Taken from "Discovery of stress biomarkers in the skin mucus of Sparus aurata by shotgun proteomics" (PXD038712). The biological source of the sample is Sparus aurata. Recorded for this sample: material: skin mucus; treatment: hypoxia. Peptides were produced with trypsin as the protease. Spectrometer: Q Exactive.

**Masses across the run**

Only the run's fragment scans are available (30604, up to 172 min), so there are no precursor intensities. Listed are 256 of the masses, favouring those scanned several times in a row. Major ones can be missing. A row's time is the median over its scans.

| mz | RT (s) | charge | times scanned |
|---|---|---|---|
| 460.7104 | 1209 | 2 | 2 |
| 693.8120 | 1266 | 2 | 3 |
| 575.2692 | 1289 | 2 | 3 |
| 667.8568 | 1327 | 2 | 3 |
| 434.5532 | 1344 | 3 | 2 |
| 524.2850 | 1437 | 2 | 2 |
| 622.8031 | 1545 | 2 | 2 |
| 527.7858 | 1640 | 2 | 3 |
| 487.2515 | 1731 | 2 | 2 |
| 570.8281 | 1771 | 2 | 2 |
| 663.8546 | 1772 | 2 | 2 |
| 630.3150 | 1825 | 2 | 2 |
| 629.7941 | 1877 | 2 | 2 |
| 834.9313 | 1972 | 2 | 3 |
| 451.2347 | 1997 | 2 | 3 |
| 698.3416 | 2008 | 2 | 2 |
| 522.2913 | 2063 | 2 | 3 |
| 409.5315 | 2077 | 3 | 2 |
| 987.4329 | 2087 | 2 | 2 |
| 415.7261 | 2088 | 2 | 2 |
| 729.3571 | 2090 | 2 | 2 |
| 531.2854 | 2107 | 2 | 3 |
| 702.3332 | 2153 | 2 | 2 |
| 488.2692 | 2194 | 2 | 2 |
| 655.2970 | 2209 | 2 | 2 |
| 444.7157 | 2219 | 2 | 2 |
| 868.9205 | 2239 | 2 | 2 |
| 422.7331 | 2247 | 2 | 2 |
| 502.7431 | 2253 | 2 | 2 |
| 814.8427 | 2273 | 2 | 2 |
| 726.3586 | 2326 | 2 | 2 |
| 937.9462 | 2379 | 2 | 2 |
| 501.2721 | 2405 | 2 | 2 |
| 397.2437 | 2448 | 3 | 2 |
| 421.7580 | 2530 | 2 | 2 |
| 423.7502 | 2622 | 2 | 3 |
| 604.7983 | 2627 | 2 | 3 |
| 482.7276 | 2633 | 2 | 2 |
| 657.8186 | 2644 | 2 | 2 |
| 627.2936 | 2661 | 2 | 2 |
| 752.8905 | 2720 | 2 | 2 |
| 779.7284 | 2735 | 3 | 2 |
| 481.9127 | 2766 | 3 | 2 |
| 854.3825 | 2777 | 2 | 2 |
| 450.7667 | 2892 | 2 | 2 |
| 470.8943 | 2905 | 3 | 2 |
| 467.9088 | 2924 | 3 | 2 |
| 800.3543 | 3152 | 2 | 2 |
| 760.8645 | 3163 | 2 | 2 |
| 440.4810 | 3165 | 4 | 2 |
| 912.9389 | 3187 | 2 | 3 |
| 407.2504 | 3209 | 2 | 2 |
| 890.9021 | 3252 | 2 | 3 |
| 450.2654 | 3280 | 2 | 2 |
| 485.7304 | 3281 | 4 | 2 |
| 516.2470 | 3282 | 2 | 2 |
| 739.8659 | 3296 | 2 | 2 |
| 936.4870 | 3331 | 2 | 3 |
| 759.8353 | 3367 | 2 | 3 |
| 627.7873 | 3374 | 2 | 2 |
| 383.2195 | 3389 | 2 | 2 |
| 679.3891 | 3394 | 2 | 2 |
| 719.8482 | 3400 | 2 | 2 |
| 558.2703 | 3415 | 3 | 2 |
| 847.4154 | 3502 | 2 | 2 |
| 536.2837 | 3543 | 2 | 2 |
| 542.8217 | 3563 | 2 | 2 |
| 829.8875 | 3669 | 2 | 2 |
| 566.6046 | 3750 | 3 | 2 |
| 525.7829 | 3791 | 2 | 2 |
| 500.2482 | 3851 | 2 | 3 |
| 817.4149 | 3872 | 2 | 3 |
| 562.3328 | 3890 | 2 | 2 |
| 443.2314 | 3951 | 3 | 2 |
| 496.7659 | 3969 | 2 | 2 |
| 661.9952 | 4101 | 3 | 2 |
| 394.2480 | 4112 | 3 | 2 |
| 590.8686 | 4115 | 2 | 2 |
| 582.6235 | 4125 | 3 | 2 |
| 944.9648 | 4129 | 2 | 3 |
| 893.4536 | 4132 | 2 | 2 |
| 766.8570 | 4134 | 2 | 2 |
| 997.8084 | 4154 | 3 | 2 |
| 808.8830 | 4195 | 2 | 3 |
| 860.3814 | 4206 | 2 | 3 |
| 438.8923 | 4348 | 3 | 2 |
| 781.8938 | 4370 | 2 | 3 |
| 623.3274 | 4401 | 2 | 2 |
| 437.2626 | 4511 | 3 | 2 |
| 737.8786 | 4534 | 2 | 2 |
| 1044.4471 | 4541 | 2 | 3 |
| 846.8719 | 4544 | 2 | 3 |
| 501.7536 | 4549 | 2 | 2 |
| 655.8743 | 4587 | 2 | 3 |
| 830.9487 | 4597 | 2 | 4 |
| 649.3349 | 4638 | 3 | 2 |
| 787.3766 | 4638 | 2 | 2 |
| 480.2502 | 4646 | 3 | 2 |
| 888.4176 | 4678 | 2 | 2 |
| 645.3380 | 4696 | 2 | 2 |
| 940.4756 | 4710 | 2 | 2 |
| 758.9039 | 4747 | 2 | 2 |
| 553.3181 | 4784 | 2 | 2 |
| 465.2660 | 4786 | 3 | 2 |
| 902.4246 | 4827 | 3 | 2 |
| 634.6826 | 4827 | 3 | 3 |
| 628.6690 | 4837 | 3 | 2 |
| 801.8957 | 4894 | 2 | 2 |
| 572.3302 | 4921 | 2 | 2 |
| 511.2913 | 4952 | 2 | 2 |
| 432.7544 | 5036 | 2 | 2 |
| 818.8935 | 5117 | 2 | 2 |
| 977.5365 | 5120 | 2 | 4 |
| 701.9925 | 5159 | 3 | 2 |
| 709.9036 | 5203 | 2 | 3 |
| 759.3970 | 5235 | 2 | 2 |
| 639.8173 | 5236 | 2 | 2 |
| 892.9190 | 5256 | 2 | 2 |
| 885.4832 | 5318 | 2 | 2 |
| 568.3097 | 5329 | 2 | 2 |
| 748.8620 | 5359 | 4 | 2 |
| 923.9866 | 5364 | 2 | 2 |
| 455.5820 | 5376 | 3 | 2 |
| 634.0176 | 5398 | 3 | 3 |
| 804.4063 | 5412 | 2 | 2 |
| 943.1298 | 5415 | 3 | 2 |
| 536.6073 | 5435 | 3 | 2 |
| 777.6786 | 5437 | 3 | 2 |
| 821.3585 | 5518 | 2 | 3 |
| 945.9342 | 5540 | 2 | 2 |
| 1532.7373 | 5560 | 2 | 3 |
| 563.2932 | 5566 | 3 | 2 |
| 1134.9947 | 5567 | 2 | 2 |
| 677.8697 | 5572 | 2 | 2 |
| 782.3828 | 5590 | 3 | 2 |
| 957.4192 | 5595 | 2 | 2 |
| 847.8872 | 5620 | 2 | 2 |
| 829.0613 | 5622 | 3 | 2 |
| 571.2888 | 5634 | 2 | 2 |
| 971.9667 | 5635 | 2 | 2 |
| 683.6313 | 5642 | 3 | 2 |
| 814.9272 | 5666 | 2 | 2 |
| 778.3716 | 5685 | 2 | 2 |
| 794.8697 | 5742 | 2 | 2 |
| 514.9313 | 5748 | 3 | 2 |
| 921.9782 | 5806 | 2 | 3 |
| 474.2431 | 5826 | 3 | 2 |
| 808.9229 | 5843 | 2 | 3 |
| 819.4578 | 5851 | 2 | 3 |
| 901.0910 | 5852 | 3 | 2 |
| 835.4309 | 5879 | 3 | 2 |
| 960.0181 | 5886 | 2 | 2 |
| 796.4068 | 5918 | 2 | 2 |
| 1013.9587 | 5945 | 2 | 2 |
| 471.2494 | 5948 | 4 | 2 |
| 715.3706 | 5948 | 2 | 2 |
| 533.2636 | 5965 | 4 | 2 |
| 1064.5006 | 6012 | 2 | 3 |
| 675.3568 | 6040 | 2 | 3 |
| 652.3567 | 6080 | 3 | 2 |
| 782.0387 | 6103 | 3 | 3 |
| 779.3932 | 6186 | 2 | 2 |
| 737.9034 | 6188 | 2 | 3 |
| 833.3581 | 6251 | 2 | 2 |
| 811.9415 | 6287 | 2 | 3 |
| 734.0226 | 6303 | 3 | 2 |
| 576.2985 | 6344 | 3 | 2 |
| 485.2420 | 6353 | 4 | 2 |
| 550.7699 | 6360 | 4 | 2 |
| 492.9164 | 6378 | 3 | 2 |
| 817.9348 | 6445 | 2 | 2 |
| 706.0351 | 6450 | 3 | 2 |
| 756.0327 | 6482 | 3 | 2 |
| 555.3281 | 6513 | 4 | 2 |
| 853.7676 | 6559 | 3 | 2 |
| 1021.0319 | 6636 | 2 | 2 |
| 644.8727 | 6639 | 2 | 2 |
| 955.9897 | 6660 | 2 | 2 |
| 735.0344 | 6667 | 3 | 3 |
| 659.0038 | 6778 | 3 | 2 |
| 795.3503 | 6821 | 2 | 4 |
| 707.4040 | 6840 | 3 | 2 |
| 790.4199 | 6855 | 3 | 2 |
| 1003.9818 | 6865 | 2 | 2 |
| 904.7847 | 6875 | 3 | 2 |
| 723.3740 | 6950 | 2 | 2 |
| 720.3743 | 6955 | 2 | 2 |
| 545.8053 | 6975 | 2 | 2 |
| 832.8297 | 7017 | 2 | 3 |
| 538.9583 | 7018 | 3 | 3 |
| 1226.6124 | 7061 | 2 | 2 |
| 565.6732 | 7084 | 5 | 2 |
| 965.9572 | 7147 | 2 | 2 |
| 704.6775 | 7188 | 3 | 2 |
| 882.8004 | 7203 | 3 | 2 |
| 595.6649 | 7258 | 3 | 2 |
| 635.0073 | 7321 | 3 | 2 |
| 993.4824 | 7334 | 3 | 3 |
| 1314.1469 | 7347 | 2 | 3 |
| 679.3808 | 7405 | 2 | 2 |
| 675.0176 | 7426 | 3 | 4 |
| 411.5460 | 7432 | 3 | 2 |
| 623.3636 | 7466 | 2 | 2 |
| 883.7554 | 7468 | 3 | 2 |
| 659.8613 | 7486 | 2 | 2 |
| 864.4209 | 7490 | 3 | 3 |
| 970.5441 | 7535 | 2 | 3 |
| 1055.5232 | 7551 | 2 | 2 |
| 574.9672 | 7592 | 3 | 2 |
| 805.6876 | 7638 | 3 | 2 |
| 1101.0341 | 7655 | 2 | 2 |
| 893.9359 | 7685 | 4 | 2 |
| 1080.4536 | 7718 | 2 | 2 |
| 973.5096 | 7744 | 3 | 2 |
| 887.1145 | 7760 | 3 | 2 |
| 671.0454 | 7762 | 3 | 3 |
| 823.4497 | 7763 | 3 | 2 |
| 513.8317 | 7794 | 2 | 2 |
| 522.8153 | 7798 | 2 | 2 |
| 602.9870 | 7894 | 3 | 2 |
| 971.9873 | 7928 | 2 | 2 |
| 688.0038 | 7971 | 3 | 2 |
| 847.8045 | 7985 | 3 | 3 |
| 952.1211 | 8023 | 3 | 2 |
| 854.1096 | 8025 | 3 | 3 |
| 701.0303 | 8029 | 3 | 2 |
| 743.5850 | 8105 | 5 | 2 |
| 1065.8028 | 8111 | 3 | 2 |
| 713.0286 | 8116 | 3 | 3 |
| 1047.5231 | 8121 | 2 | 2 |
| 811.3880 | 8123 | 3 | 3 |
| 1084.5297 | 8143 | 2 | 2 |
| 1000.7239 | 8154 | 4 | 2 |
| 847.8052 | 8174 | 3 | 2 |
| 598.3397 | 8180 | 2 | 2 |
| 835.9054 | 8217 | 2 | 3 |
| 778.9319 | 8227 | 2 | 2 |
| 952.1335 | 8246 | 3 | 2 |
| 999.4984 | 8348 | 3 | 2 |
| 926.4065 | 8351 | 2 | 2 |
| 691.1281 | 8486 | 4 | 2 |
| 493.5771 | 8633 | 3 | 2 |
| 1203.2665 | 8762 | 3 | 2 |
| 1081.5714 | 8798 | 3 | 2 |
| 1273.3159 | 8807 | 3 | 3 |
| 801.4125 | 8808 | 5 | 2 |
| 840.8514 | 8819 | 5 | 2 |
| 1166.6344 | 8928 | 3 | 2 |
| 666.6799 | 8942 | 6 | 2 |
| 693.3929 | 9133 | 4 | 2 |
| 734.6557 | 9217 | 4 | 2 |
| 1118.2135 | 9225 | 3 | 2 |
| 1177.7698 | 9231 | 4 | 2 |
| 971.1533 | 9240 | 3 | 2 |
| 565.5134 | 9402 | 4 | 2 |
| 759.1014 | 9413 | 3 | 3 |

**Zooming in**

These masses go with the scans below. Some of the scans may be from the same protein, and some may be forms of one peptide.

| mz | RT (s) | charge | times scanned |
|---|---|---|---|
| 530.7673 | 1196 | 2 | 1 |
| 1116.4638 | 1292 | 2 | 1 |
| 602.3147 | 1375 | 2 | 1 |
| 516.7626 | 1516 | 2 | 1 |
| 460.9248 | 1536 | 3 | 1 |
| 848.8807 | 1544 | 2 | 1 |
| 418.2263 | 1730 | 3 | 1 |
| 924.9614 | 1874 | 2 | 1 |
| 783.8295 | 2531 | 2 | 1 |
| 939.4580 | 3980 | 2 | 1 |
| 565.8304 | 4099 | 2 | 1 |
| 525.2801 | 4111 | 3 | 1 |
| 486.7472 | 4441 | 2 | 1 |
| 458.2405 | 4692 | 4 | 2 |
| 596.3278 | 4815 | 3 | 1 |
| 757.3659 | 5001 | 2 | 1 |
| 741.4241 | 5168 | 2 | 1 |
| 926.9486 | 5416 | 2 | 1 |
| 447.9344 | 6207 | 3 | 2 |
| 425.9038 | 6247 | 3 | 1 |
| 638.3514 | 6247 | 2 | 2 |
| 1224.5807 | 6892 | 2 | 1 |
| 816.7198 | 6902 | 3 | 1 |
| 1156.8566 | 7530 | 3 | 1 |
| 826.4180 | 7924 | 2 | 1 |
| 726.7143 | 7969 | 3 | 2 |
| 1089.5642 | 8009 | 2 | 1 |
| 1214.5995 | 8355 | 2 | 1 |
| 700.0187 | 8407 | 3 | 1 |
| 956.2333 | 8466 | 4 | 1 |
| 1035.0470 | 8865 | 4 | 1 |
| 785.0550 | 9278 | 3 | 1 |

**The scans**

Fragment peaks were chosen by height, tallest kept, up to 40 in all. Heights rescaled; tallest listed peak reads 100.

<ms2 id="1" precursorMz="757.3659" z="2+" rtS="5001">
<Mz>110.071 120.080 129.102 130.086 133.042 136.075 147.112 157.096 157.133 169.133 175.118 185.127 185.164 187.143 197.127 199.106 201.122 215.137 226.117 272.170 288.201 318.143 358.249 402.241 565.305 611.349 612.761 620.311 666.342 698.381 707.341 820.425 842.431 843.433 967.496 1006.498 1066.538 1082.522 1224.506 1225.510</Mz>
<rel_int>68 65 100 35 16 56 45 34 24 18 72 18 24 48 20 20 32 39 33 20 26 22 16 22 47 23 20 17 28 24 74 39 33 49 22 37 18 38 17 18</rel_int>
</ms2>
Rank 1: GVSSTDFISANYPR
Confidence: 0.99
Protein: CUB domain containing protein 1a (A0A671XAS9)
Labelled peaks: 175.12: y1+, 272.17: y2+, 620.31: y5+, 707.34: y6+, 820.43: y7+, 967.50: y8+, 1082.52: y9+, 157.10: b2+, 226.12: b3-H2O+, 129.10: a2+, 201.12: internal IS, 120.08: imm. F, 136.08: imm. Y

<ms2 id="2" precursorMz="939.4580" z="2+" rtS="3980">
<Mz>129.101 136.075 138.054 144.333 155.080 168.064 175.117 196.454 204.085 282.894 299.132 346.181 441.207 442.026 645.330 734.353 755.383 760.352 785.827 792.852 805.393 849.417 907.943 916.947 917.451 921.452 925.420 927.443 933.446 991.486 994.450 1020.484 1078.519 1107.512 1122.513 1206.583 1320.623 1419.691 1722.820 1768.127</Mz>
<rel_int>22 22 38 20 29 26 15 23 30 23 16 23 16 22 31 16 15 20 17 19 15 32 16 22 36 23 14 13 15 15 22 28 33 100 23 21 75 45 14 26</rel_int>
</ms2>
Rank 1: GSGGSIVNVSSQASQC[Carbamidomethyl]ALR
Confidence: 0.99
Protein: Dicarbonyl/L-xylulose reductase (DCXR, A0A671V8J5)
Labelled peaks: 175.12: y1+, 734.35: y6+, 805.39: y7+, 933.45: y8+, 1020.48: y9+, 1107.51: y10+, 1206.58: y11+, 1320.62: y12+, 1419.69: y13+, 441.21: b6-H2O+, 927.44: b11-H2O+

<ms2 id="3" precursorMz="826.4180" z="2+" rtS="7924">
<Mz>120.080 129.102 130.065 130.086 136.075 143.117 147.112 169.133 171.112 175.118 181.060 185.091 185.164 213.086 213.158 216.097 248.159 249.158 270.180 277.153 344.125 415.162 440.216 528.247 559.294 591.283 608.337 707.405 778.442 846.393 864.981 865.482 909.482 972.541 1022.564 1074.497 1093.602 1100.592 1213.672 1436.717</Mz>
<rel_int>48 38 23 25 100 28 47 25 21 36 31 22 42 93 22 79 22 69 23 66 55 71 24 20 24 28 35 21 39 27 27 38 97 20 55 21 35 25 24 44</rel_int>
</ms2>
Rank 1: SQPDMAIMAVNTFVK
Confidence: 0.90
Protein: AP complex subunit beta (AP1B1, A0A671V489)
Labelled peaks: 147.11: y1+, 608.34: y5+, 707.41: y6+, 778.44: y7+, 909.48: y8+, 1022.56: y9+, 1093.60: y10+, 1436.72: y13+, 216.10: b2+, 129.10: y1-H2O+, 130.09: y1-NH3+, 344.13: internal PDM, 415.16: internal PDMA, 528.25: internal PDMAI, 120.08: imm. F

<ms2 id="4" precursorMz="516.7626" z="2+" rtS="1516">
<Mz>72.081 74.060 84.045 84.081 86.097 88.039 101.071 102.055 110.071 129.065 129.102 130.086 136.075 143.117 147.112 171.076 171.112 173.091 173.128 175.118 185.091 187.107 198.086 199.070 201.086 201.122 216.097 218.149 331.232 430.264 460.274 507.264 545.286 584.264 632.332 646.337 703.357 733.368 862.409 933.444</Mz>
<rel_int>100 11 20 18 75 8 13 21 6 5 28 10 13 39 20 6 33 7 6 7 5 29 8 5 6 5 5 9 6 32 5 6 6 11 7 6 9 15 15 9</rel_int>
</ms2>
Rank 1: VAESADELAK
Confidence: 0.99
Protein: ADP-ribosylation factor (ARF5, A0A671UCZ6)
Labelled peaks: 147.11: y1+, 218.15: y2+, 331.23: y3+, 460.27: y4+, 646.34: y6+, 733.37: y7+, 862.41: y8+, 933.44: y9+, 171.11: b2+, 129.10: y1-H2O+, 130.09: y1-NH3+, 201.12: y2-NH3+, 143.12: a2+, 173.09: internal AE-CO, 201.09: internal AE, 72.08: imm. V, 84.05: imm. E-H2O, 84.08: imm. K-NH3, 86.10: imm. L/I, 88.04: imm. D, 102.06: imm. E

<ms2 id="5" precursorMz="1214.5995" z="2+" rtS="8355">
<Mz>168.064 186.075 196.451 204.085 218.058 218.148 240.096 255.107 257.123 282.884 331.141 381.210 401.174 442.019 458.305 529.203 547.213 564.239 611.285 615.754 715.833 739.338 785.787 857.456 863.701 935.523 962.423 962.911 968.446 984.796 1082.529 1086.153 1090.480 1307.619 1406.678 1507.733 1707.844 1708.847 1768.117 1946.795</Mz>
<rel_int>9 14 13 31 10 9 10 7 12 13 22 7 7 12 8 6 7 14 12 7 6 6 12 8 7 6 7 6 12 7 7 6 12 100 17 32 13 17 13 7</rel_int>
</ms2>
Rank 1: GSQQYRSLTVPELTQQMFDAK via the M+1 peak
Confidence: 0.98
Protein: Tubulin beta chain (A0A671YHJ9)
Labelled peaks: 218.15: y2+, 611.29: y5+, 739.34: y6+, 968.45: y8+, 1307.62: y11+, 1406.68: y12+, 1507.73: y13+, 1707.84: y15+, 401.17: b4+, 564.24: b5+, 255.11: b3-H2O+, 547.21: b5-NH3+, 257.12: internal QQ, 1708.85: y15+ isotope

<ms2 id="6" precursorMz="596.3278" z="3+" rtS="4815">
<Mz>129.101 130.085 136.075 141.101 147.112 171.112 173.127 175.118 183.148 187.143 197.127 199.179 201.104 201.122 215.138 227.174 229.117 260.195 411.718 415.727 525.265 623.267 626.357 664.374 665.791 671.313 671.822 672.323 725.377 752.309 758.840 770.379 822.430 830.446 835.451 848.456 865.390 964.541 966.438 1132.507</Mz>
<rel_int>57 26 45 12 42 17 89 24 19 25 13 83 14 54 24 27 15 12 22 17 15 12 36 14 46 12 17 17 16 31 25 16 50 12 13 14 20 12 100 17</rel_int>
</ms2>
Rank 1: IVHSLNTTVPTVSFSGK
Confidence: 0.90
Protein: Protein MIX23 (MIX23, A0A671W716)
Labelled peaks: 147.11: y1+, 525.27: y5+, 725.38: y7+, 822.43: y8+, 411.72: y8++, 664.37: b6+, 129.10: y1-H2O+, 130.09: y1-NH3+, 848.46: b8-H2O+

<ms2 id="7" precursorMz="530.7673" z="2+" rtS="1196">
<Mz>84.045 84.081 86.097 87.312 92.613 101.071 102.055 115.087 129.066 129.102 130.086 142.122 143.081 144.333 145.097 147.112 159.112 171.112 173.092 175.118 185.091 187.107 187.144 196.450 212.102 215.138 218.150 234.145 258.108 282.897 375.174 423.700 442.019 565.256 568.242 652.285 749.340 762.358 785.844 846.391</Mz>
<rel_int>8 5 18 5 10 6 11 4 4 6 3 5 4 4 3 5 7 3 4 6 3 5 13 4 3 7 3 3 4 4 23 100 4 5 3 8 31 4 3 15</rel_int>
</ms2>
Rank 1: ITPPSSSSER
Confidence: 0.99
Protein: SAP domain containing ribonucleoprotein (sarnp, A0A671UZD7)
Labelled peaks: 175.12: y1+, 565.26: y5+, 652.29: y6+, 749.34: y7+, 375.17: y7++, 846.39: y8+, 423.70: y8++, 215.14: b2+, 187.14: a2+, 185.09: internal PS, 84.05: imm. E-H2O, 86.10: imm. L/I, 102.06: imm. E

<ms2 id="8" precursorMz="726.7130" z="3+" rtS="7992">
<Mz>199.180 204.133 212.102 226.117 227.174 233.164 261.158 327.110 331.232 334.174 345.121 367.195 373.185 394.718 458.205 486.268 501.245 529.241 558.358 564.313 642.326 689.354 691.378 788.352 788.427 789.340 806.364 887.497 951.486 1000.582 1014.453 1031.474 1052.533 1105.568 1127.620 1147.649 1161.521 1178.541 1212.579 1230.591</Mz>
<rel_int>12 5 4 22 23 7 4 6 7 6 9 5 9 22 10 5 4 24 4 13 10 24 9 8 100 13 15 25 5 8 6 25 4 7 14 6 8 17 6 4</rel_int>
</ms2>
Rank 1: LGYAGNTEPQFIVPSC[Carbamidomethyl]IAIK
Confidence: 0.90
Protein: a variant or close relative of Uncharacterized protein (LOC115576991, A0A671WX96)
Labelled peaks: 331.23: y3+, 691.38: y6+, 788.43: y7+, 394.72: y7++, 887.50: y8+, 1000.58: y9+, 1147.65: y10+, 334.17: b3+, 806.36: b8+, 1031.47: b10+, 1178.54: b11+, 788.35: b8-H2O+, 789.34: b8-NH3+, 1014.45: b10-NH3+, 1161.52: b11-NH3+, 226.12: internal PQ, 233.16: internal FI-CO, 261.16: internal FI, 327.11: internal PSC[Carbamidomethyl]-H2O, 345.12: internal PSC[Carbamidomethyl], 373.19: internal PQF, 458.21: internal PSC[Carbamidomethyl]I, 486.27: internal PQFI, 529.24: internal PSC[Carbamidomethyl]IA, 642.33: internal PSC[Carbamidomethyl]IAI

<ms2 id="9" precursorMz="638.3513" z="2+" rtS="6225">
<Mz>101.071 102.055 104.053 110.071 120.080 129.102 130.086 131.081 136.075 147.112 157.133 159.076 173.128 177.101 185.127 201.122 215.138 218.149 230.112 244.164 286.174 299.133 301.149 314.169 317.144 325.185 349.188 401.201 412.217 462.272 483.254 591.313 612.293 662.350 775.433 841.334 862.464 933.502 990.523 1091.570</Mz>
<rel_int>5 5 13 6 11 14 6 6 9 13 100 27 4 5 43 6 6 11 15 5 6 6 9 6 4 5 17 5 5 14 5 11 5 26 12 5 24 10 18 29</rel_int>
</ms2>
Rank 1: AITGASLAEIMAK
Confidence: 0.99
Protein: Large ribosomal subunit protein eL24 (RPL24, A0A671V7J4)
Labelled peaks: 147.11: y1+, 218.15: y2+, 349.19: y3+, 462.27: y4+, 591.31: y5+, 662.35: y6+, 775.43: y7+, 862.46: y8+, 933.50: y9+, 990.52: y10+, 1091.57: y11+, 185.13: b2+, 286.17: b3+, 129.10: y1-H2O+, 130.09: y1-NH3+, 201.12: y2-NH3+, 325.19: b4-H2O+, 483.25: b6-H2O+, 157.13: a2+, 131.08: internal TG-CO, 159.08: internal TG, 215.14: internal IT, 230.11: internal TGA, 314.17: internal LAE, 317.14: internal TGAS, 401.20: internal SLAE, 102.06: imm. E, 104.05: imm. M

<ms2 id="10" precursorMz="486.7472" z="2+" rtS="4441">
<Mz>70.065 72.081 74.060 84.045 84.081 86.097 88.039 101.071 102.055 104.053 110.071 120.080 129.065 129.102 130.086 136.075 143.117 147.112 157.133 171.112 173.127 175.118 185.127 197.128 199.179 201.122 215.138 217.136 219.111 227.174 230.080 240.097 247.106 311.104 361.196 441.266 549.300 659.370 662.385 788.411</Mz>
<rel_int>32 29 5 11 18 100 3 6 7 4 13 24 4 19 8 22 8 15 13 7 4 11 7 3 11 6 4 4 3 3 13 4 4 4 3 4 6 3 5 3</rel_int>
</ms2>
Rank 1: YM[Oxidation]LPTGFK
Confidence: 0.90
Protein: 60S ribosomal protein L32 (rpl32, A0A671Y5Y9)
Labelled peaks: 147.11: y1+, 549.30: y5+, 662.39: y6+, 311.10: b2+, 129.10: y1-H2O+, 130.09: y1-NH3+, 247.11: b2-CH4SO+, 70.07: imm. P, 74.06: imm. T, 84.08: imm. K-NH3, 86.10: imm. L/I, 104.05: imm. M, 120.08: imm. F, 136.08: imm. Y

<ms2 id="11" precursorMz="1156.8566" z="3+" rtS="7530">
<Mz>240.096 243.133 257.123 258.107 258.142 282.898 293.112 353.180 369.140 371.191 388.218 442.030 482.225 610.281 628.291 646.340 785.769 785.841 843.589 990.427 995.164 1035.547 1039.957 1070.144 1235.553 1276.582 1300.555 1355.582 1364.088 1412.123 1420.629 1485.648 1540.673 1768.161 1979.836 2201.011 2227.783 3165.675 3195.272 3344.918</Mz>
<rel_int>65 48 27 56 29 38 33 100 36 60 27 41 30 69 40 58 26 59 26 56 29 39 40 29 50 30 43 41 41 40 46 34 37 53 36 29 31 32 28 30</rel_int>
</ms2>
Rank 1: ELQQELQEYEVVTESDNKDDQWDQEIEK via the M+1 peak
Confidence: 0.90
Protein: Synapse-associated protein 1 (SYAP1, A0A671TFG9)
Labelled peaks: 646.34: y5+, 1979.84: y16+, 990.43: y16++, 1039.96: y17++, 1235.55: y20++, 1364.09: y22++, 1420.63: y23++, 243.13: b2+, 371.19: b3+, 628.29: b5+, 258.14: y2-H2O+, 1355.58: y22-NH3++, 1412.12: y23-NH3++, 1540.67: y25-NH3++, 353.18: b3-H2O+, 482.23: b4-NH3+, 610.28: b5-H2O+, 240.10: internal QE-H2O, 257.12: internal QQ, 258.11: internal QE, 293.11: internal EY

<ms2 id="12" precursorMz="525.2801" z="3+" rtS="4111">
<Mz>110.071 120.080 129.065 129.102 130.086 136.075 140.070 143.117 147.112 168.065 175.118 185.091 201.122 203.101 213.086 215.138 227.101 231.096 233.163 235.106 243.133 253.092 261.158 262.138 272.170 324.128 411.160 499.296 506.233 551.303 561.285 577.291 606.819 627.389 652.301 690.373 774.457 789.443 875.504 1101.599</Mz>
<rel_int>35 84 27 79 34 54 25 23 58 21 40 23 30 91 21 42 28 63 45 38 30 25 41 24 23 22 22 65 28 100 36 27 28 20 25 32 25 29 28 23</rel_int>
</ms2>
Rank 1: TELEPETFKPNLR
Confidence: 0.99
Protein: Oxidation resistance protein 1 (OXR1, A0A671VIS8)
Labelled peaks: 175.12: y1+, 499.30: y4+, 627.39: y5+, 774.46: y6+, 875.50: y7+, 1101.60: y9+, 551.30: y9++, 231.10: b2+, 606.82: y10-H2O++, 213.09: b2-H2O+, 203.10: a2+, 120.08: imm. F
Further peaks fit a co-eluting peptide: DHASIQMNIAEVDK, 3+, precursor 524.25. Ions: 147.11: y1+, 253.09: b2+, 262.14: y2+, 324.13: b3+, 411.16: b4+, 561.29: y5+, 652.30: b6+

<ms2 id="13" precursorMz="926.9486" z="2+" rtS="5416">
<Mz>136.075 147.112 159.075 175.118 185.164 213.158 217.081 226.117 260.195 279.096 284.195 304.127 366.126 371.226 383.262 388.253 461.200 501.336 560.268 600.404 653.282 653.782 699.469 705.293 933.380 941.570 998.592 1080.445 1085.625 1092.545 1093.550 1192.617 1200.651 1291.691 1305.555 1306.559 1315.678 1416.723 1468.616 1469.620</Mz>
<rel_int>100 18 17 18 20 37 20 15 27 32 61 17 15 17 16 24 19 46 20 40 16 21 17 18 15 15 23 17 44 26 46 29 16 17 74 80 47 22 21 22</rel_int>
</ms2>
Rank 1: ASYDTN[Deamidated]DSGGNAVVLQLK
Confidence: 0.99
Protein: Complement C1q-like protein 4 (LOC115589657, A0A671VTN4)
Labelled peaks: 147.11: y1+, 260.20: y2+, 388.25: y3+, 501.34: y4+, 600.40: y5+, 699.47: y6+, 941.57: y9+, 998.59: y10+, 1085.63: y11+, 1200.65: y12+, 1315.68: y13+, 1416.72: y14+, 159.08: b2+, 371.23: y3-NH3+, 304.13: b3-H2O+, 185.16: internal VL-CO, 213.16: internal VL, 217.08: internal DT, 279.10: internal YD, 366.13: internal SYD, 383.26: internal AVVL, 136.08: imm. Y

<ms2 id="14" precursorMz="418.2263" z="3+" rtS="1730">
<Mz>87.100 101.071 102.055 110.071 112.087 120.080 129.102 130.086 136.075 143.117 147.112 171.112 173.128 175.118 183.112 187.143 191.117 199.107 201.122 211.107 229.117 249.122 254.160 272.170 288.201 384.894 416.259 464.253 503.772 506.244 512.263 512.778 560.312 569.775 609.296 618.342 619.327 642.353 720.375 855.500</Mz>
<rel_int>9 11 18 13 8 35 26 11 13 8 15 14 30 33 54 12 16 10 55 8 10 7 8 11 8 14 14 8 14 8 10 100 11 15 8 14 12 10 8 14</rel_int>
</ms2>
Rank 1: EVPREPEQLR
Confidence: 0.99
Protein: Heterogeneous nuclear ribonucleoprotein A1b (HNRNPA1L2, A0A671X7L2)
Labelled peaks: 175.12: y1+, 288.20: y2+, 416.26: y3+, 642.35: y5+, 464.25: y7++, 512.78: y8++, 229.12: b2+, 503.77: y8-H2O++, 211.11: b2-H2O+, 102.06: a1+, 201.12: a2+, 609.30: internal PREPE, 101.07: imm. Q, 112.09: imm. R-NH3

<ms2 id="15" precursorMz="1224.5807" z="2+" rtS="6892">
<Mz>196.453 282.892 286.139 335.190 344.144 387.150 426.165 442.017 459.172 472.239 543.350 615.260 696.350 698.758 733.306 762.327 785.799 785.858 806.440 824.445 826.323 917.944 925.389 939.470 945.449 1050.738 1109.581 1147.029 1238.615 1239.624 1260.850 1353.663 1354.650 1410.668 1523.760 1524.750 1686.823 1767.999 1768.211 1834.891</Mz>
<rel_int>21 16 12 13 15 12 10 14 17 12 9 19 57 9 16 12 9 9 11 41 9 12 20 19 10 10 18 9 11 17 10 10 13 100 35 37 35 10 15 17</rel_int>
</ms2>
Rank 1: GVDDLDFYIGDEAVDKPTYSTK
Confidence: 0.99
Protein: a variant or close relative of Uncharacterized protein (LOC115576991, A0A671WX96)
Labelled peaks: 335.19: y3+, 696.35: y6+, 824.45: y7+, 939.47: y8+, 1109.58: y10+, 1238.62: y11+, 1353.66: y12+, 1410.67: y13+, 1523.76: y14+, 1686.82: y15+, 387.15: b4+, 615.26: b6+, 762.33: b7+, 925.39: b8+, 806.44: y7-H2O+, 286.14: internal IGD, 344.14: internal DDL, 426.17: internal DFY, 459.17: internal DDLD, 1239.62: y11+ isotope

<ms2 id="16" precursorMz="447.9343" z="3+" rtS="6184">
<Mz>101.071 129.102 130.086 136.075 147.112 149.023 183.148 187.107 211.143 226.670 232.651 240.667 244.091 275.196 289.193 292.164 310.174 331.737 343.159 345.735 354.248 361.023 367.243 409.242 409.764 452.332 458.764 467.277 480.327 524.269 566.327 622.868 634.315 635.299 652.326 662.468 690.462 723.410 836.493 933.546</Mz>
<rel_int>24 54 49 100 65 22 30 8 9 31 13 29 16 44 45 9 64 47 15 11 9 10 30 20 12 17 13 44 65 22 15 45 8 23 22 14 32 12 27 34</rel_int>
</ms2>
Rank 1: unidentified

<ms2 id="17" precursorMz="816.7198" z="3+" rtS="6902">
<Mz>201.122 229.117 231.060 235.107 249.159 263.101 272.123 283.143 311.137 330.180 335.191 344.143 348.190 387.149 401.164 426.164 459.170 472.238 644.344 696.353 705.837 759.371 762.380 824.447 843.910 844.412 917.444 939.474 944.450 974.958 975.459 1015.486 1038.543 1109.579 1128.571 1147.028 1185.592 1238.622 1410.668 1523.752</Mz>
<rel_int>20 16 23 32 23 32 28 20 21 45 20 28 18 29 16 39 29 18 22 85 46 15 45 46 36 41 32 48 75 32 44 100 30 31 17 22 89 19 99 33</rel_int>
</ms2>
Same neutral mass as scan 15, at another charge and at about the same time. Recurring here: that scan's y3+, y6+, y7+, y8+, y10+, y11+, y13+ and y14+.
Rank 1: GVDDLDFYIGDEAVDKPTYSTK
Confidence: 0.99
Protein: a variant or close relative of Uncharacterized protein (LOC115576991, A0A671WX96)
Labelled peaks: 335.19: y3+, 696.35: y6+, 824.45: y7+, 939.47: y8+, 1038.54: y9+, 1109.58: y10+, 1238.62: y11+, 1410.67: y13+, 705.84: y13++, 1523.75: y14+, 762.38: y14++, 843.91: y15++, 917.44: y16++, 974.96: y17++, 272.12: b3+, 387.15: b4+, 201.12: internal DL-CO, 229.12: internal DL, 231.06: internal DD, 235.11: internal DF-CO, 263.10: internal DF, 283.14: internal FY-CO, 311.14: internal FY, 344.14: internal DDL, 426.16: internal DFY, 459.17: internal DDLD, 844.41: y15++ isotope, 975.46: y17++ isotope

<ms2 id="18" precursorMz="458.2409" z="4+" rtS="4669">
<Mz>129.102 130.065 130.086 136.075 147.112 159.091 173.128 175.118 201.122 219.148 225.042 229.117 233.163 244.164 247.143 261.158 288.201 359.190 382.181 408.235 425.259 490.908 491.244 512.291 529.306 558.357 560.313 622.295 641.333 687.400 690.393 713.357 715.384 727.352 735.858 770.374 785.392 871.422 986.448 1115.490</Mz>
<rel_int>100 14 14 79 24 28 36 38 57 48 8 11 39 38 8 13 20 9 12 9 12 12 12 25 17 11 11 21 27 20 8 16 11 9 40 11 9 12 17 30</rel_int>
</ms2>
Rank 1: IFVGGIKEDTEESHLR
Confidence: 0.99
Protein: Heterogeneous nuclear ribonucleoprotein A1b (HNRNPA1L2, A0A671X7L2)
Labelled peaks: 175.12: y1+, 288.20: y2+, 425.26: y3+, 512.29: y4+, 641.33: y5+, 770.37: y6+, 871.42: y7+, 986.45: y8+, 1115.49: y9+, 622.30: y10++, 735.86: y13++, 490.91: y13+++, 785.39: y14++, 261.16: b2+, 408.24: y3-NH3+, 727.35: y13-NH3++, 233.16: a2+, 491.24: y13+++ isotope

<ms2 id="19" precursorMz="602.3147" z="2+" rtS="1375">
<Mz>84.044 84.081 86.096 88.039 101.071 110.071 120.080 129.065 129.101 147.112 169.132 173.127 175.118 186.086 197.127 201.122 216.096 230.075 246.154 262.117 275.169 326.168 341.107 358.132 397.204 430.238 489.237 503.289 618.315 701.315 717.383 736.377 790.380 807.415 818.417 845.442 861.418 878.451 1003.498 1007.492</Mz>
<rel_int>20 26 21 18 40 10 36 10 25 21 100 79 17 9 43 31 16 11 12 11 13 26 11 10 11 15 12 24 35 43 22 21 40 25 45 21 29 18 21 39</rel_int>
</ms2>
Rank 1: PVEAAGSSTGSIK
Confidence: 0.90
Labelled peaks: 147.11: y1+, 736.38: y8+, 807.42: y9+, 878.45: y10+, 1007.49: y11+, 197.13: b2+, 326.17: b3+, 397.20: b4+, 129.10: y1-H2O+, 790.38: y9-NH3+, 861.42: y10-NH3+, 169.13: a2+, 216.10: internal AGS, 84.04: imm. E-H2O, 84.08: imm. K-NH3, 86.10: imm. L/I

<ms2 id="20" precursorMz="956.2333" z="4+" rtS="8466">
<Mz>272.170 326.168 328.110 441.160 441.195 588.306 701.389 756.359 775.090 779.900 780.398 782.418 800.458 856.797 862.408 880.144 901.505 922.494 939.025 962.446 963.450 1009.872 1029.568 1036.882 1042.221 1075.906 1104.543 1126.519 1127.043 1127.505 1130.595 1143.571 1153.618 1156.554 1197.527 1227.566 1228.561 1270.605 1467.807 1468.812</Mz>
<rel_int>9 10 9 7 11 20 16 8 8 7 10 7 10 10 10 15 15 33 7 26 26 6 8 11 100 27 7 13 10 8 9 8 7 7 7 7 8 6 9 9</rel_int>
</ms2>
Rank 1: LTTPSYGDLNHLVSATM[Oxidation]SGVTTC[Carbamidomethyl]LRFPGQLNADLR
Confidence: 0.60
Protein: Tubulin beta chain (A0A671YHJ9), if the peptide is right
Labelled peaks: 588.31: y5+, 701.39: y6+, 1130.60: y10+, 780.40: y13++, 1127.04: y20++, 922.49: y16-NH3++

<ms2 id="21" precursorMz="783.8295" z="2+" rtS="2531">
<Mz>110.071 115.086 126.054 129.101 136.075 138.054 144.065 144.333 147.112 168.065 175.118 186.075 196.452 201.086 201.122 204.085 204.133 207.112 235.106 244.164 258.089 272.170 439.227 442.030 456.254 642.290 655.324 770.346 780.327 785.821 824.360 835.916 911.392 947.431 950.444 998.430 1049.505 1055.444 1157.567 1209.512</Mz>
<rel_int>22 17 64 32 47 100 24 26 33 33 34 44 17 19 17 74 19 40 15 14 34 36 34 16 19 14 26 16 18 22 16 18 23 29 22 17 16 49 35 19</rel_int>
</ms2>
Rank 1: SFGGYGSSSNNGGYGR
Confidence: 0.90
Protein: Heterogeneous nuclear ribonucleoprotein A1b (HNRNPA1L2, A0A671X7L2)
Labelled peaks: 175.12: y1+, 824.36: y8+, 911.39: y9+, 998.43: y10+, 1055.44: y11+, 235.11: b2+, 207.11: a2+, 136.08: imm. Y

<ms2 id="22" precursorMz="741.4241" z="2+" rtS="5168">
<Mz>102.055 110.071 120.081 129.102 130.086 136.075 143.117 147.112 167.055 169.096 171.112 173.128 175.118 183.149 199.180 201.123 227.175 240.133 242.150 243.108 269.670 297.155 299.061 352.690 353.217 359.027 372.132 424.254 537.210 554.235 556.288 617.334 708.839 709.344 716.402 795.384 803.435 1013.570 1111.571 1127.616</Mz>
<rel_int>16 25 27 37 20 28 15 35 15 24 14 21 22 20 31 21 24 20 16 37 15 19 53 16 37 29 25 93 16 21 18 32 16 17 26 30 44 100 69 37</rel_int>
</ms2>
Rank 1: ILQNPLSVTVNQR
Confidence: 0.99
Protein: Uncharacterized protein (A0A671UJW9)
Labelled peaks: 175.12: y1+, 617.33: y5+, 716.40: y6+, 803.44: y7+, 1013.57: y9+, 1127.62: y10+, 227.18: b2+, 199.18: a2+

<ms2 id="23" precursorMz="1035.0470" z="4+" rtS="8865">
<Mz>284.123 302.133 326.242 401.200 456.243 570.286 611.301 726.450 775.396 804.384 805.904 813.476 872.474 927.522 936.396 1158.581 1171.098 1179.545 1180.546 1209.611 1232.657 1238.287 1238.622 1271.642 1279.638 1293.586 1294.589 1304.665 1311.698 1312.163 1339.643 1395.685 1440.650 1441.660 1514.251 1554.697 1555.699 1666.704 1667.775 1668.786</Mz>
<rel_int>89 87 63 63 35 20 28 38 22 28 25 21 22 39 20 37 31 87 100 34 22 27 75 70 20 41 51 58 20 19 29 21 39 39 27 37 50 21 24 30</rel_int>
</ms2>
Rank 1: ILVVSSTGQLLHVIGGPESGRQDGDLFEASFNSPQGLAIK
Confidence: 0.60
Protein: NHL repeat-containing protein 2 (NHLRC2, A0A671X1Z6), if the peptide is right
Labelled peaks: 726.45: y7+, 813.48: y8+, 927.52: y9+, 1232.66: y12+, 1395.69: y27++, 1238.29: y36+++, 326.24: b3+, 1238.62: y36+++ isotope

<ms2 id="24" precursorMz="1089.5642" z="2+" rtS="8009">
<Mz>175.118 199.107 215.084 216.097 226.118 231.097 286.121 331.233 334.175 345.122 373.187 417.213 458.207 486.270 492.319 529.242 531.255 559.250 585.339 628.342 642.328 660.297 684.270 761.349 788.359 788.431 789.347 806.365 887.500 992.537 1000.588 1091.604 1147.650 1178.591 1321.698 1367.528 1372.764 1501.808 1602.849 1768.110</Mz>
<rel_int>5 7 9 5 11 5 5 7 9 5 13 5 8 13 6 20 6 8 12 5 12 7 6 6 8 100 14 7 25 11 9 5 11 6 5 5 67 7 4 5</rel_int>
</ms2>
Same neutral mass as scan 8, at another charge and at about the same time. Shared peaks include scan 8's b3+, b8+, y3+, y7+, y8+, y9+ and y10+.
Rank 1: LGYAGNTEPQFIVPSC[Carbamidomethyl]IAIK
Confidence: 0.90
Protein: a variant or close relative of Uncharacterized protein (LOC115576991, A0A671WX96)
Labelled peaks: 331.23: y3+, 788.43: y7+, 887.50: y8+, 1000.59: y9+, 1147.65: y10+, 1372.76: y12+, 1501.81: y13+, 1602.85: y14+, 334.18: b3+, 806.37: b8+, 559.25: b6-NH3+, 660.30: b7-NH3+, 788.36: b8-H2O+, 789.35: b8-NH3+, 216.10: internal NT, 226.12: internal PQ, 231.10: internal TE, 345.12: internal PSC[Carbamidomethyl], 373.19: internal PQF, 458.21: internal PSC[Carbamidomethyl]I, 486.27: internal PQFI, 529.24: internal PSC[Carbamidomethyl]IA, 585.34: internal PQFIV, 642.33: internal PSC[Carbamidomethyl]IAI

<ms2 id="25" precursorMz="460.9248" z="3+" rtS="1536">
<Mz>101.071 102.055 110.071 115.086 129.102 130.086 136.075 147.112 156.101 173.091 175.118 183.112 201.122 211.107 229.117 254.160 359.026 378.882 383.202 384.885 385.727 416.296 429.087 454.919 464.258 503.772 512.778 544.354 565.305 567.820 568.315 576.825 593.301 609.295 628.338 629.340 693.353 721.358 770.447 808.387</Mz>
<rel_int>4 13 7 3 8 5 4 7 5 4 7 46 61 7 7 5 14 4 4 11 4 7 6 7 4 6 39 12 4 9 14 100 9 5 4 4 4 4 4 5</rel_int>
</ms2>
Against scan 14, this peptide measures about 128.10 Da heavier. Shared peaks include that scan's b2+. Moved by the same mass, divided by the ion's charge: scan 14's y2+ to 416.30 (y3+ here), y3+ to 544.35 (y4+ here), y5+ to 770.45 (y6+ here), y8++ to 576.83 (y9++ here).
Rank 1: EVPREPEQLRK
Confidence: 0.99
Protein: Heterogeneous nuclear ribonucleoprotein A1b (HNRNPA1L2, A0A671X7L2)
Labelled peaks: 147.11: y1+, 416.30: y3+, 544.35: y4+, 770.45: y6+, 385.73: y6++, 576.83: y9++, 384.89: y9+++, 229.12: b2+, 129.10: y1-H2O+, 130.09: y1-NH3+, 567.82: y9-H2O++, 568.32: y9-NH3++, 211.11: b2-H2O+, 464.26: b4-H2O+, 593.30: b5-H2O+, 102.06: a1+, 201.12: a2+, 454.92: precursor-H2O+++, 254.16: internal PR, 383.20: internal PRE, 609.30: internal PREPE, 101.07: imm. Q

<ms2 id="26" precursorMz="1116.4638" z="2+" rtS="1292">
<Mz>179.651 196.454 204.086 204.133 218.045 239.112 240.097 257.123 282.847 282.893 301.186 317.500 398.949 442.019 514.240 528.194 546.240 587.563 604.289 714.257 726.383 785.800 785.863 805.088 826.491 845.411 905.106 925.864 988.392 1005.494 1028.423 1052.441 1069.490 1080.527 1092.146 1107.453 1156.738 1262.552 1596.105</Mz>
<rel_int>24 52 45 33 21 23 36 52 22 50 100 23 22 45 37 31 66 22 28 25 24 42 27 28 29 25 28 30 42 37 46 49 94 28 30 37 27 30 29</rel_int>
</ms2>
Rank 1: QQPADEDGEAETNQDSSEPGK
Confidence: 0.90
Protein: Synapse-associated protein 1 (SYAP1, A0A671TFG9)
Labelled peaks: 204.13: y2+, 301.19: y3+, 604.29: y6+, 1262.55: y12+, 988.39: y19++, 1052.44: y20++, 257.12: b2+, 239.11: b2-H2O+, 240.10: b2-NH3+, 1107.45: precursor-H2O++, 528.19: internal PADED

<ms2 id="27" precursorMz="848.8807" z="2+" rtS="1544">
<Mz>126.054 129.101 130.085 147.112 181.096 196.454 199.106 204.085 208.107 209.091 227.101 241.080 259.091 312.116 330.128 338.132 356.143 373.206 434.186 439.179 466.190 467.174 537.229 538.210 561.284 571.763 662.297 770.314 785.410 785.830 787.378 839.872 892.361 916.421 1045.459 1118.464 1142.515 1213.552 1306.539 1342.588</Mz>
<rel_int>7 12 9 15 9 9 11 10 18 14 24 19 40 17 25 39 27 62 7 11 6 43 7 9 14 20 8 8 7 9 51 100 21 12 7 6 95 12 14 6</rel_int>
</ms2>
Rank 1: QPEEAPEEPESTPEK
Confidence: 0.99
Protein: non-specific serine/threonine protein kinase (SLK, A0A671WEK7)
Labelled peaks: 147.11: y1+, 373.21: y3+, 561.28: y5+, 787.38: y7+, 916.42: y8+, 1045.46: y9+, 1142.52: y10+, 571.76: y10++, 1213.55: y11+, 1342.59: y12+, 129.10: y1-H2O+, 130.09: y1-NH3+, 208.11: b2-H2O+, 209.09: b2-NH3+, 338.13: b3-NH3+, 466.19: b4-H2O+, 467.17: b4-NH3+, 537.23: b5-H2O+, 538.21: b5-NH3+, 892.36: b8-H2O+, 1118.46: b10-H2O+, 1306.54: b12-H2O+, 839.87: precursor-H2O++, 181.10: internal TP-H2O, 199.11: internal TP, 227.10: internal PE, 241.08: internal EE-H2O, 259.09: internal EE, 312.12: internal EEA-H2O, 330.13: internal EEA, 356.14: internal PEE

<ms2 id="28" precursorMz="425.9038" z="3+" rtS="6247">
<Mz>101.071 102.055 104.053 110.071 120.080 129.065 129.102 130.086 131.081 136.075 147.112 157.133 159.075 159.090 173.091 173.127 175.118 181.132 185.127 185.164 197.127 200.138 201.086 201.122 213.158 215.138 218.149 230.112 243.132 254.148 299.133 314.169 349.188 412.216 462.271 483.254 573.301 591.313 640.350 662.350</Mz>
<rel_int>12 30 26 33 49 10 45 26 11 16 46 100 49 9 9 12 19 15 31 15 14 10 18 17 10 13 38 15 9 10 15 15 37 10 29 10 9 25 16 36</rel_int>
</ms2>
The same neutral mass as scan 9, at another charge and at about the same time. Recurring here: scan 9's b2+, y1+, y2+, y3+, y4+, y5+ and y6+.
Rank 1: AITGASLAEIMAK
Confidence: 0.99
Protein: Large ribosomal subunit protein eL24 (RPL24, A0A671V7J4)
Labelled peaks: 147.11: y1+, 218.15: y2+, 349.19: y3+, 462.27: y4+, 591.31: y5+, 662.35: y6+, 185.13: b2+, 129.10: y1-H2O+, 130.09: y1-NH3+, 200.14: y2-H2O+, 201.12: y2-NH3+, 573.30: y5-H2O+, 483.25: b6-H2O+, 157.13: a2+, 101.07: internal GA-CO, 129.07: internal GA, 131.08: internal TG-CO, 159.08: internal TG, 173.09: internal AE-CO, 197.13: internal IT-H2O, 201.09: internal AE, 215.14: internal IT, 230.11: internal TGA, 243.13: internal EI, 314.17: internal LAE, 102.06: imm. E, 104.05: imm. M

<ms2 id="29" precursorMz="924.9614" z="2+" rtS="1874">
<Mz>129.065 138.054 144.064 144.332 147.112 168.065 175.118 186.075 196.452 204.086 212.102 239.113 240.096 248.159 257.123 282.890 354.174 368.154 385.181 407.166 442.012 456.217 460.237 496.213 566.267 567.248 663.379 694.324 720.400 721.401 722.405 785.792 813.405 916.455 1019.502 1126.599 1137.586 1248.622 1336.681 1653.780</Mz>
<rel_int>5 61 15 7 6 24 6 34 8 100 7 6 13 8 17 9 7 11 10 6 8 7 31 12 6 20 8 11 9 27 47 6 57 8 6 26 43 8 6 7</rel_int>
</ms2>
Rank 1: QQQQAQPNIPQQPDTK
Confidence: 0.99
Protein: ubiquitinyl hydrolase 1 (ATXN3, A0A671W4T9)
Labelled peaks: 147.11: y1+, 248.16: y2+, 460.24: y4+, 813.41: y7+, 1137.59: y10+, 1336.68: y12+, 257.12: b2+, 385.18: b3+, 1248.62: y11-NH3+, 239.11: b2-H2O+, 240.10: b2-NH3+, 368.15: b3-NH3+, 496.21: b4-NH3+, 566.27: b5-H2O+, 567.25: b5-NH3+, 694.32: b6-H2O+, 354.17: internal PQQ, 456.22: internal QQQA

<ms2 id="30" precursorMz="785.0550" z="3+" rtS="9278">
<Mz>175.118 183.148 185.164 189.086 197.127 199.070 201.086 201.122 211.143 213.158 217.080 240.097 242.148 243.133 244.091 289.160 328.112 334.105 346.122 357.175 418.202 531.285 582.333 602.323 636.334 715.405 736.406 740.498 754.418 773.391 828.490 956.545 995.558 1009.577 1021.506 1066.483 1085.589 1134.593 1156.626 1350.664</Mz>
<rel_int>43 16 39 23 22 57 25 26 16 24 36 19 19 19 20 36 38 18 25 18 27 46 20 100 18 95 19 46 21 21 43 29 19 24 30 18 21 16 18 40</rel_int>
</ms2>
Rank 1: MSDLGQSLYAMAEQLIALENR
Confidence: 0.99
Protein: Complement C1q-like protein 4 (LOC115589657, A0A671VTN4)
Labelled peaks: 175.12: y1+, 289.16: y2+, 418.20: y3+, 531.29: y4+, 602.32: y5+, 715.41: y6+, 828.49: y7+, 956.55: y8+, 1085.59: y9+, 1156.63: y10+, 334.11: b3+, 1066.48: b10+, 201.09: internal AE, 201.12: internal SL, 242.15: internal QL, 243.13: internal LE, 244.09: internal EN, 357.18: internal LEN

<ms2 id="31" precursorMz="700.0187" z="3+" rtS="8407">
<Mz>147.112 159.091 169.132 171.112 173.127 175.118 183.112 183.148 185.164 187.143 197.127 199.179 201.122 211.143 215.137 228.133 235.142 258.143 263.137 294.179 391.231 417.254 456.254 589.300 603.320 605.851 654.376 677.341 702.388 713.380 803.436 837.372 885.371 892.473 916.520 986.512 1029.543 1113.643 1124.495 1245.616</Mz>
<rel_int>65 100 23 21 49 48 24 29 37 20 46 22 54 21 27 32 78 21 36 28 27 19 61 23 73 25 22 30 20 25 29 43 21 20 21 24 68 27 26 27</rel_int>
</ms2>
Rank 1: VYIGSFWSEPLMVGDNRK
Confidence: 0.90
Protein: EH domain containing 2 (EHD2, A0A671XTL1)
Labelled peaks: 147.11: y1+, 417.25: y3+, 589.30: y5+, 1029.54: y9+, 1245.62: y11+, 263.14: b2+, 235.14: a2+, 258.14: internal IGS, 159.09: imm. W

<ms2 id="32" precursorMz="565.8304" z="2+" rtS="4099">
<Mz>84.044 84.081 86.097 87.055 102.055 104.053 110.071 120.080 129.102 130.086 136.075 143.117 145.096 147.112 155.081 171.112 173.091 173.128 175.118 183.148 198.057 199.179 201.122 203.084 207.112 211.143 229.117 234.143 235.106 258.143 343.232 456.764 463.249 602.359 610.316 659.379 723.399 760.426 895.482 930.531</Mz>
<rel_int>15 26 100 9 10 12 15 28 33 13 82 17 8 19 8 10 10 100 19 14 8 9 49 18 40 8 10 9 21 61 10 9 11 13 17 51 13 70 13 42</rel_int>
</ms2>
Rank 1: SLGLTGGSAIVR
Confidence: 0.99
Protein: ASPSCR1 tether for SLC2A4, UBX domain containing (aspscr1, A0A671TLF3)
Labelled peaks: 175.12: y1+, 602.36: y6+, 659.38: y7+, 760.43: y8+, 930.53: y10+, 201.12: b2+, 258.14: b3+, 456.76: y10-H2O++, 173.13: a2+, 143.12: internal LG-CO, 171.11: internal LG, 86.10: imm. L/I

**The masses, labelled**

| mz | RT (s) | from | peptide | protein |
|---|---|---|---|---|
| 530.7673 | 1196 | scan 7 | ITPPSSSSER | sarnp |
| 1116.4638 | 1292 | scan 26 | QQPADEDGEAETNQDSSEPGK | SYAP1 |
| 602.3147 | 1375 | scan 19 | PVEAAGSSTGSIK | - |
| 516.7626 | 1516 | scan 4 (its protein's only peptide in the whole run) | VAESADELAK | ARF5 (rests on one peptide) |
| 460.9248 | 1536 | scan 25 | EVPREPEQLRK | HNRNPA1L2 |
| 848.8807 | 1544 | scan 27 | QPEEAPEEPESTPEK | SLK |
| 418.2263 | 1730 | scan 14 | EVPREPEQLR | HNRNPA1L2 |
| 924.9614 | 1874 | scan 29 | QQQQAQPNIPQQPDTK | ATXN3 |
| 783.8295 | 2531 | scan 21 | SFGGYGSSSNNGGYGR | HNRNPA1L2 |
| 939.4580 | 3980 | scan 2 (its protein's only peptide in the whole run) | GSGGSIVNVSSQASQC[Carbamidomethyl]ALR | DCXR (rests on one peptide) |
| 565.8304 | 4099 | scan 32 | SLGLTGGSAIVR | aspscr1 |
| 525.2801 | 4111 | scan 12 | TELEPETFKPNLR | OXR1 |
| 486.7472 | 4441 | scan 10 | YM[Oxidation]LPTGFK | rpl32 |
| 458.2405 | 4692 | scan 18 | IFVGGIKEDTEESHLR | HNRNPA1L2 |
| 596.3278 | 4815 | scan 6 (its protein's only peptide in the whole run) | IVHSLNTTVPTVSFSGK | MIX23 (rests on one peptide) |
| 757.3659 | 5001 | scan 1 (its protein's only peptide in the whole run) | GVSSTDFISANYPR | CUB domain containing protein 1a (A0A671XAS9) (rests on one peptide) |
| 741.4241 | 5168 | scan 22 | ILQNPLSVTVNQR | Uncharacterized protein (A0A671UJW9) |
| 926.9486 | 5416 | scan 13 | ASYDTN[Deamidated]DSGGNAVVLQLK | Complement C1q-like protein 4 (A0A671VTN4) |
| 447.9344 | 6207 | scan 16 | unknown | - |
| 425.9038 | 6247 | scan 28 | AITGASLAEIMAK | RPL24 |
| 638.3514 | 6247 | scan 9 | AITGASLAEIMAK | RPL24 |
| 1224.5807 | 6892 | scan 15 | GVDDLDFYIGDEAVDKPTYSTK | a variant or close relative of Uncharacterized protein (A0A671WX96) |
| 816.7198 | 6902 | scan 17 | GVDDLDFYIGDEAVDKPTYSTK | a variant or close relative of Uncharacterized protein (A0A671WX96) |
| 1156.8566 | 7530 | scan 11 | ELQQELQEYEVVTESDNKDDQWDQEIEK via the M+1 peak | SYAP1 |
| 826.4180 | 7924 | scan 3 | SQPDMAIMAVNTFVK | AP1B1 |
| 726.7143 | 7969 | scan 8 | LGYAGNTEPQFIVPSC[Carbamidomethyl]IAIK | a variant or close relative of Uncharacterized protein (A0A671WX96) |
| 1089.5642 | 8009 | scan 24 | LGYAGNTEPQFIVPSC[Carbamidomethyl]IAIK | a variant or close relative of Uncharacterized protein (A0A671WX96) |
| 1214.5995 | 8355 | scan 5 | GSQQYRSLTVPELTQQMFDAK via the M+1 peak | Tubulin beta chain (A0A671YHJ9) |
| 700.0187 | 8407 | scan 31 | VYIGSFWSEPLMVGDNRK | EHD2 |
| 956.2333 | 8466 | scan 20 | LTTPSYGDLNHLVSATM[Oxidation]SGVTTC[Carbamidomethyl]LRFPGQLNADLR (uncertain) | Tubulin beta chain (A0A671YHJ9), if the peptide is right |
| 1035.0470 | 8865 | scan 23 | ILVVSSTGQLLHVIGGPESGRQDGDLFEASFNSPQGLAIK (uncertain) | NHLRC2, if the peptide is right |
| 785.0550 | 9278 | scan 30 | MSDLGQSLYAMAEQLIALENR | Complement C1q-like protein 4 (A0A671VTN4) |

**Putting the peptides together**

- Scans 8, 15, 17 and 24: 2 peptides of Uncharacterized protein (LOC115576991, A0A671WX96) or of its close relatives.
- Scans 11 and 26: 2 peptides of Synapse-associated protein 1 (SYAP1, A0A671TFG9). These scans cover residues 43-63 and 332-359 of its 366 residues.
- Scans 13 and 30: 2 peptides of Complement C1q-like protein 4 (LOC115589657, A0A671VTN4). These scans cover residues 8-28 and 120-137 of its 175 residues.
- Scans 14, 18, 21 and 25: 4 peptides of Heterogeneous nuclear ribonucleoprotein A1b (HNRNPA1L2, A0A671X7L2). These scans cover residues 4-14, 106-121 and 325-340 of its 344 residues.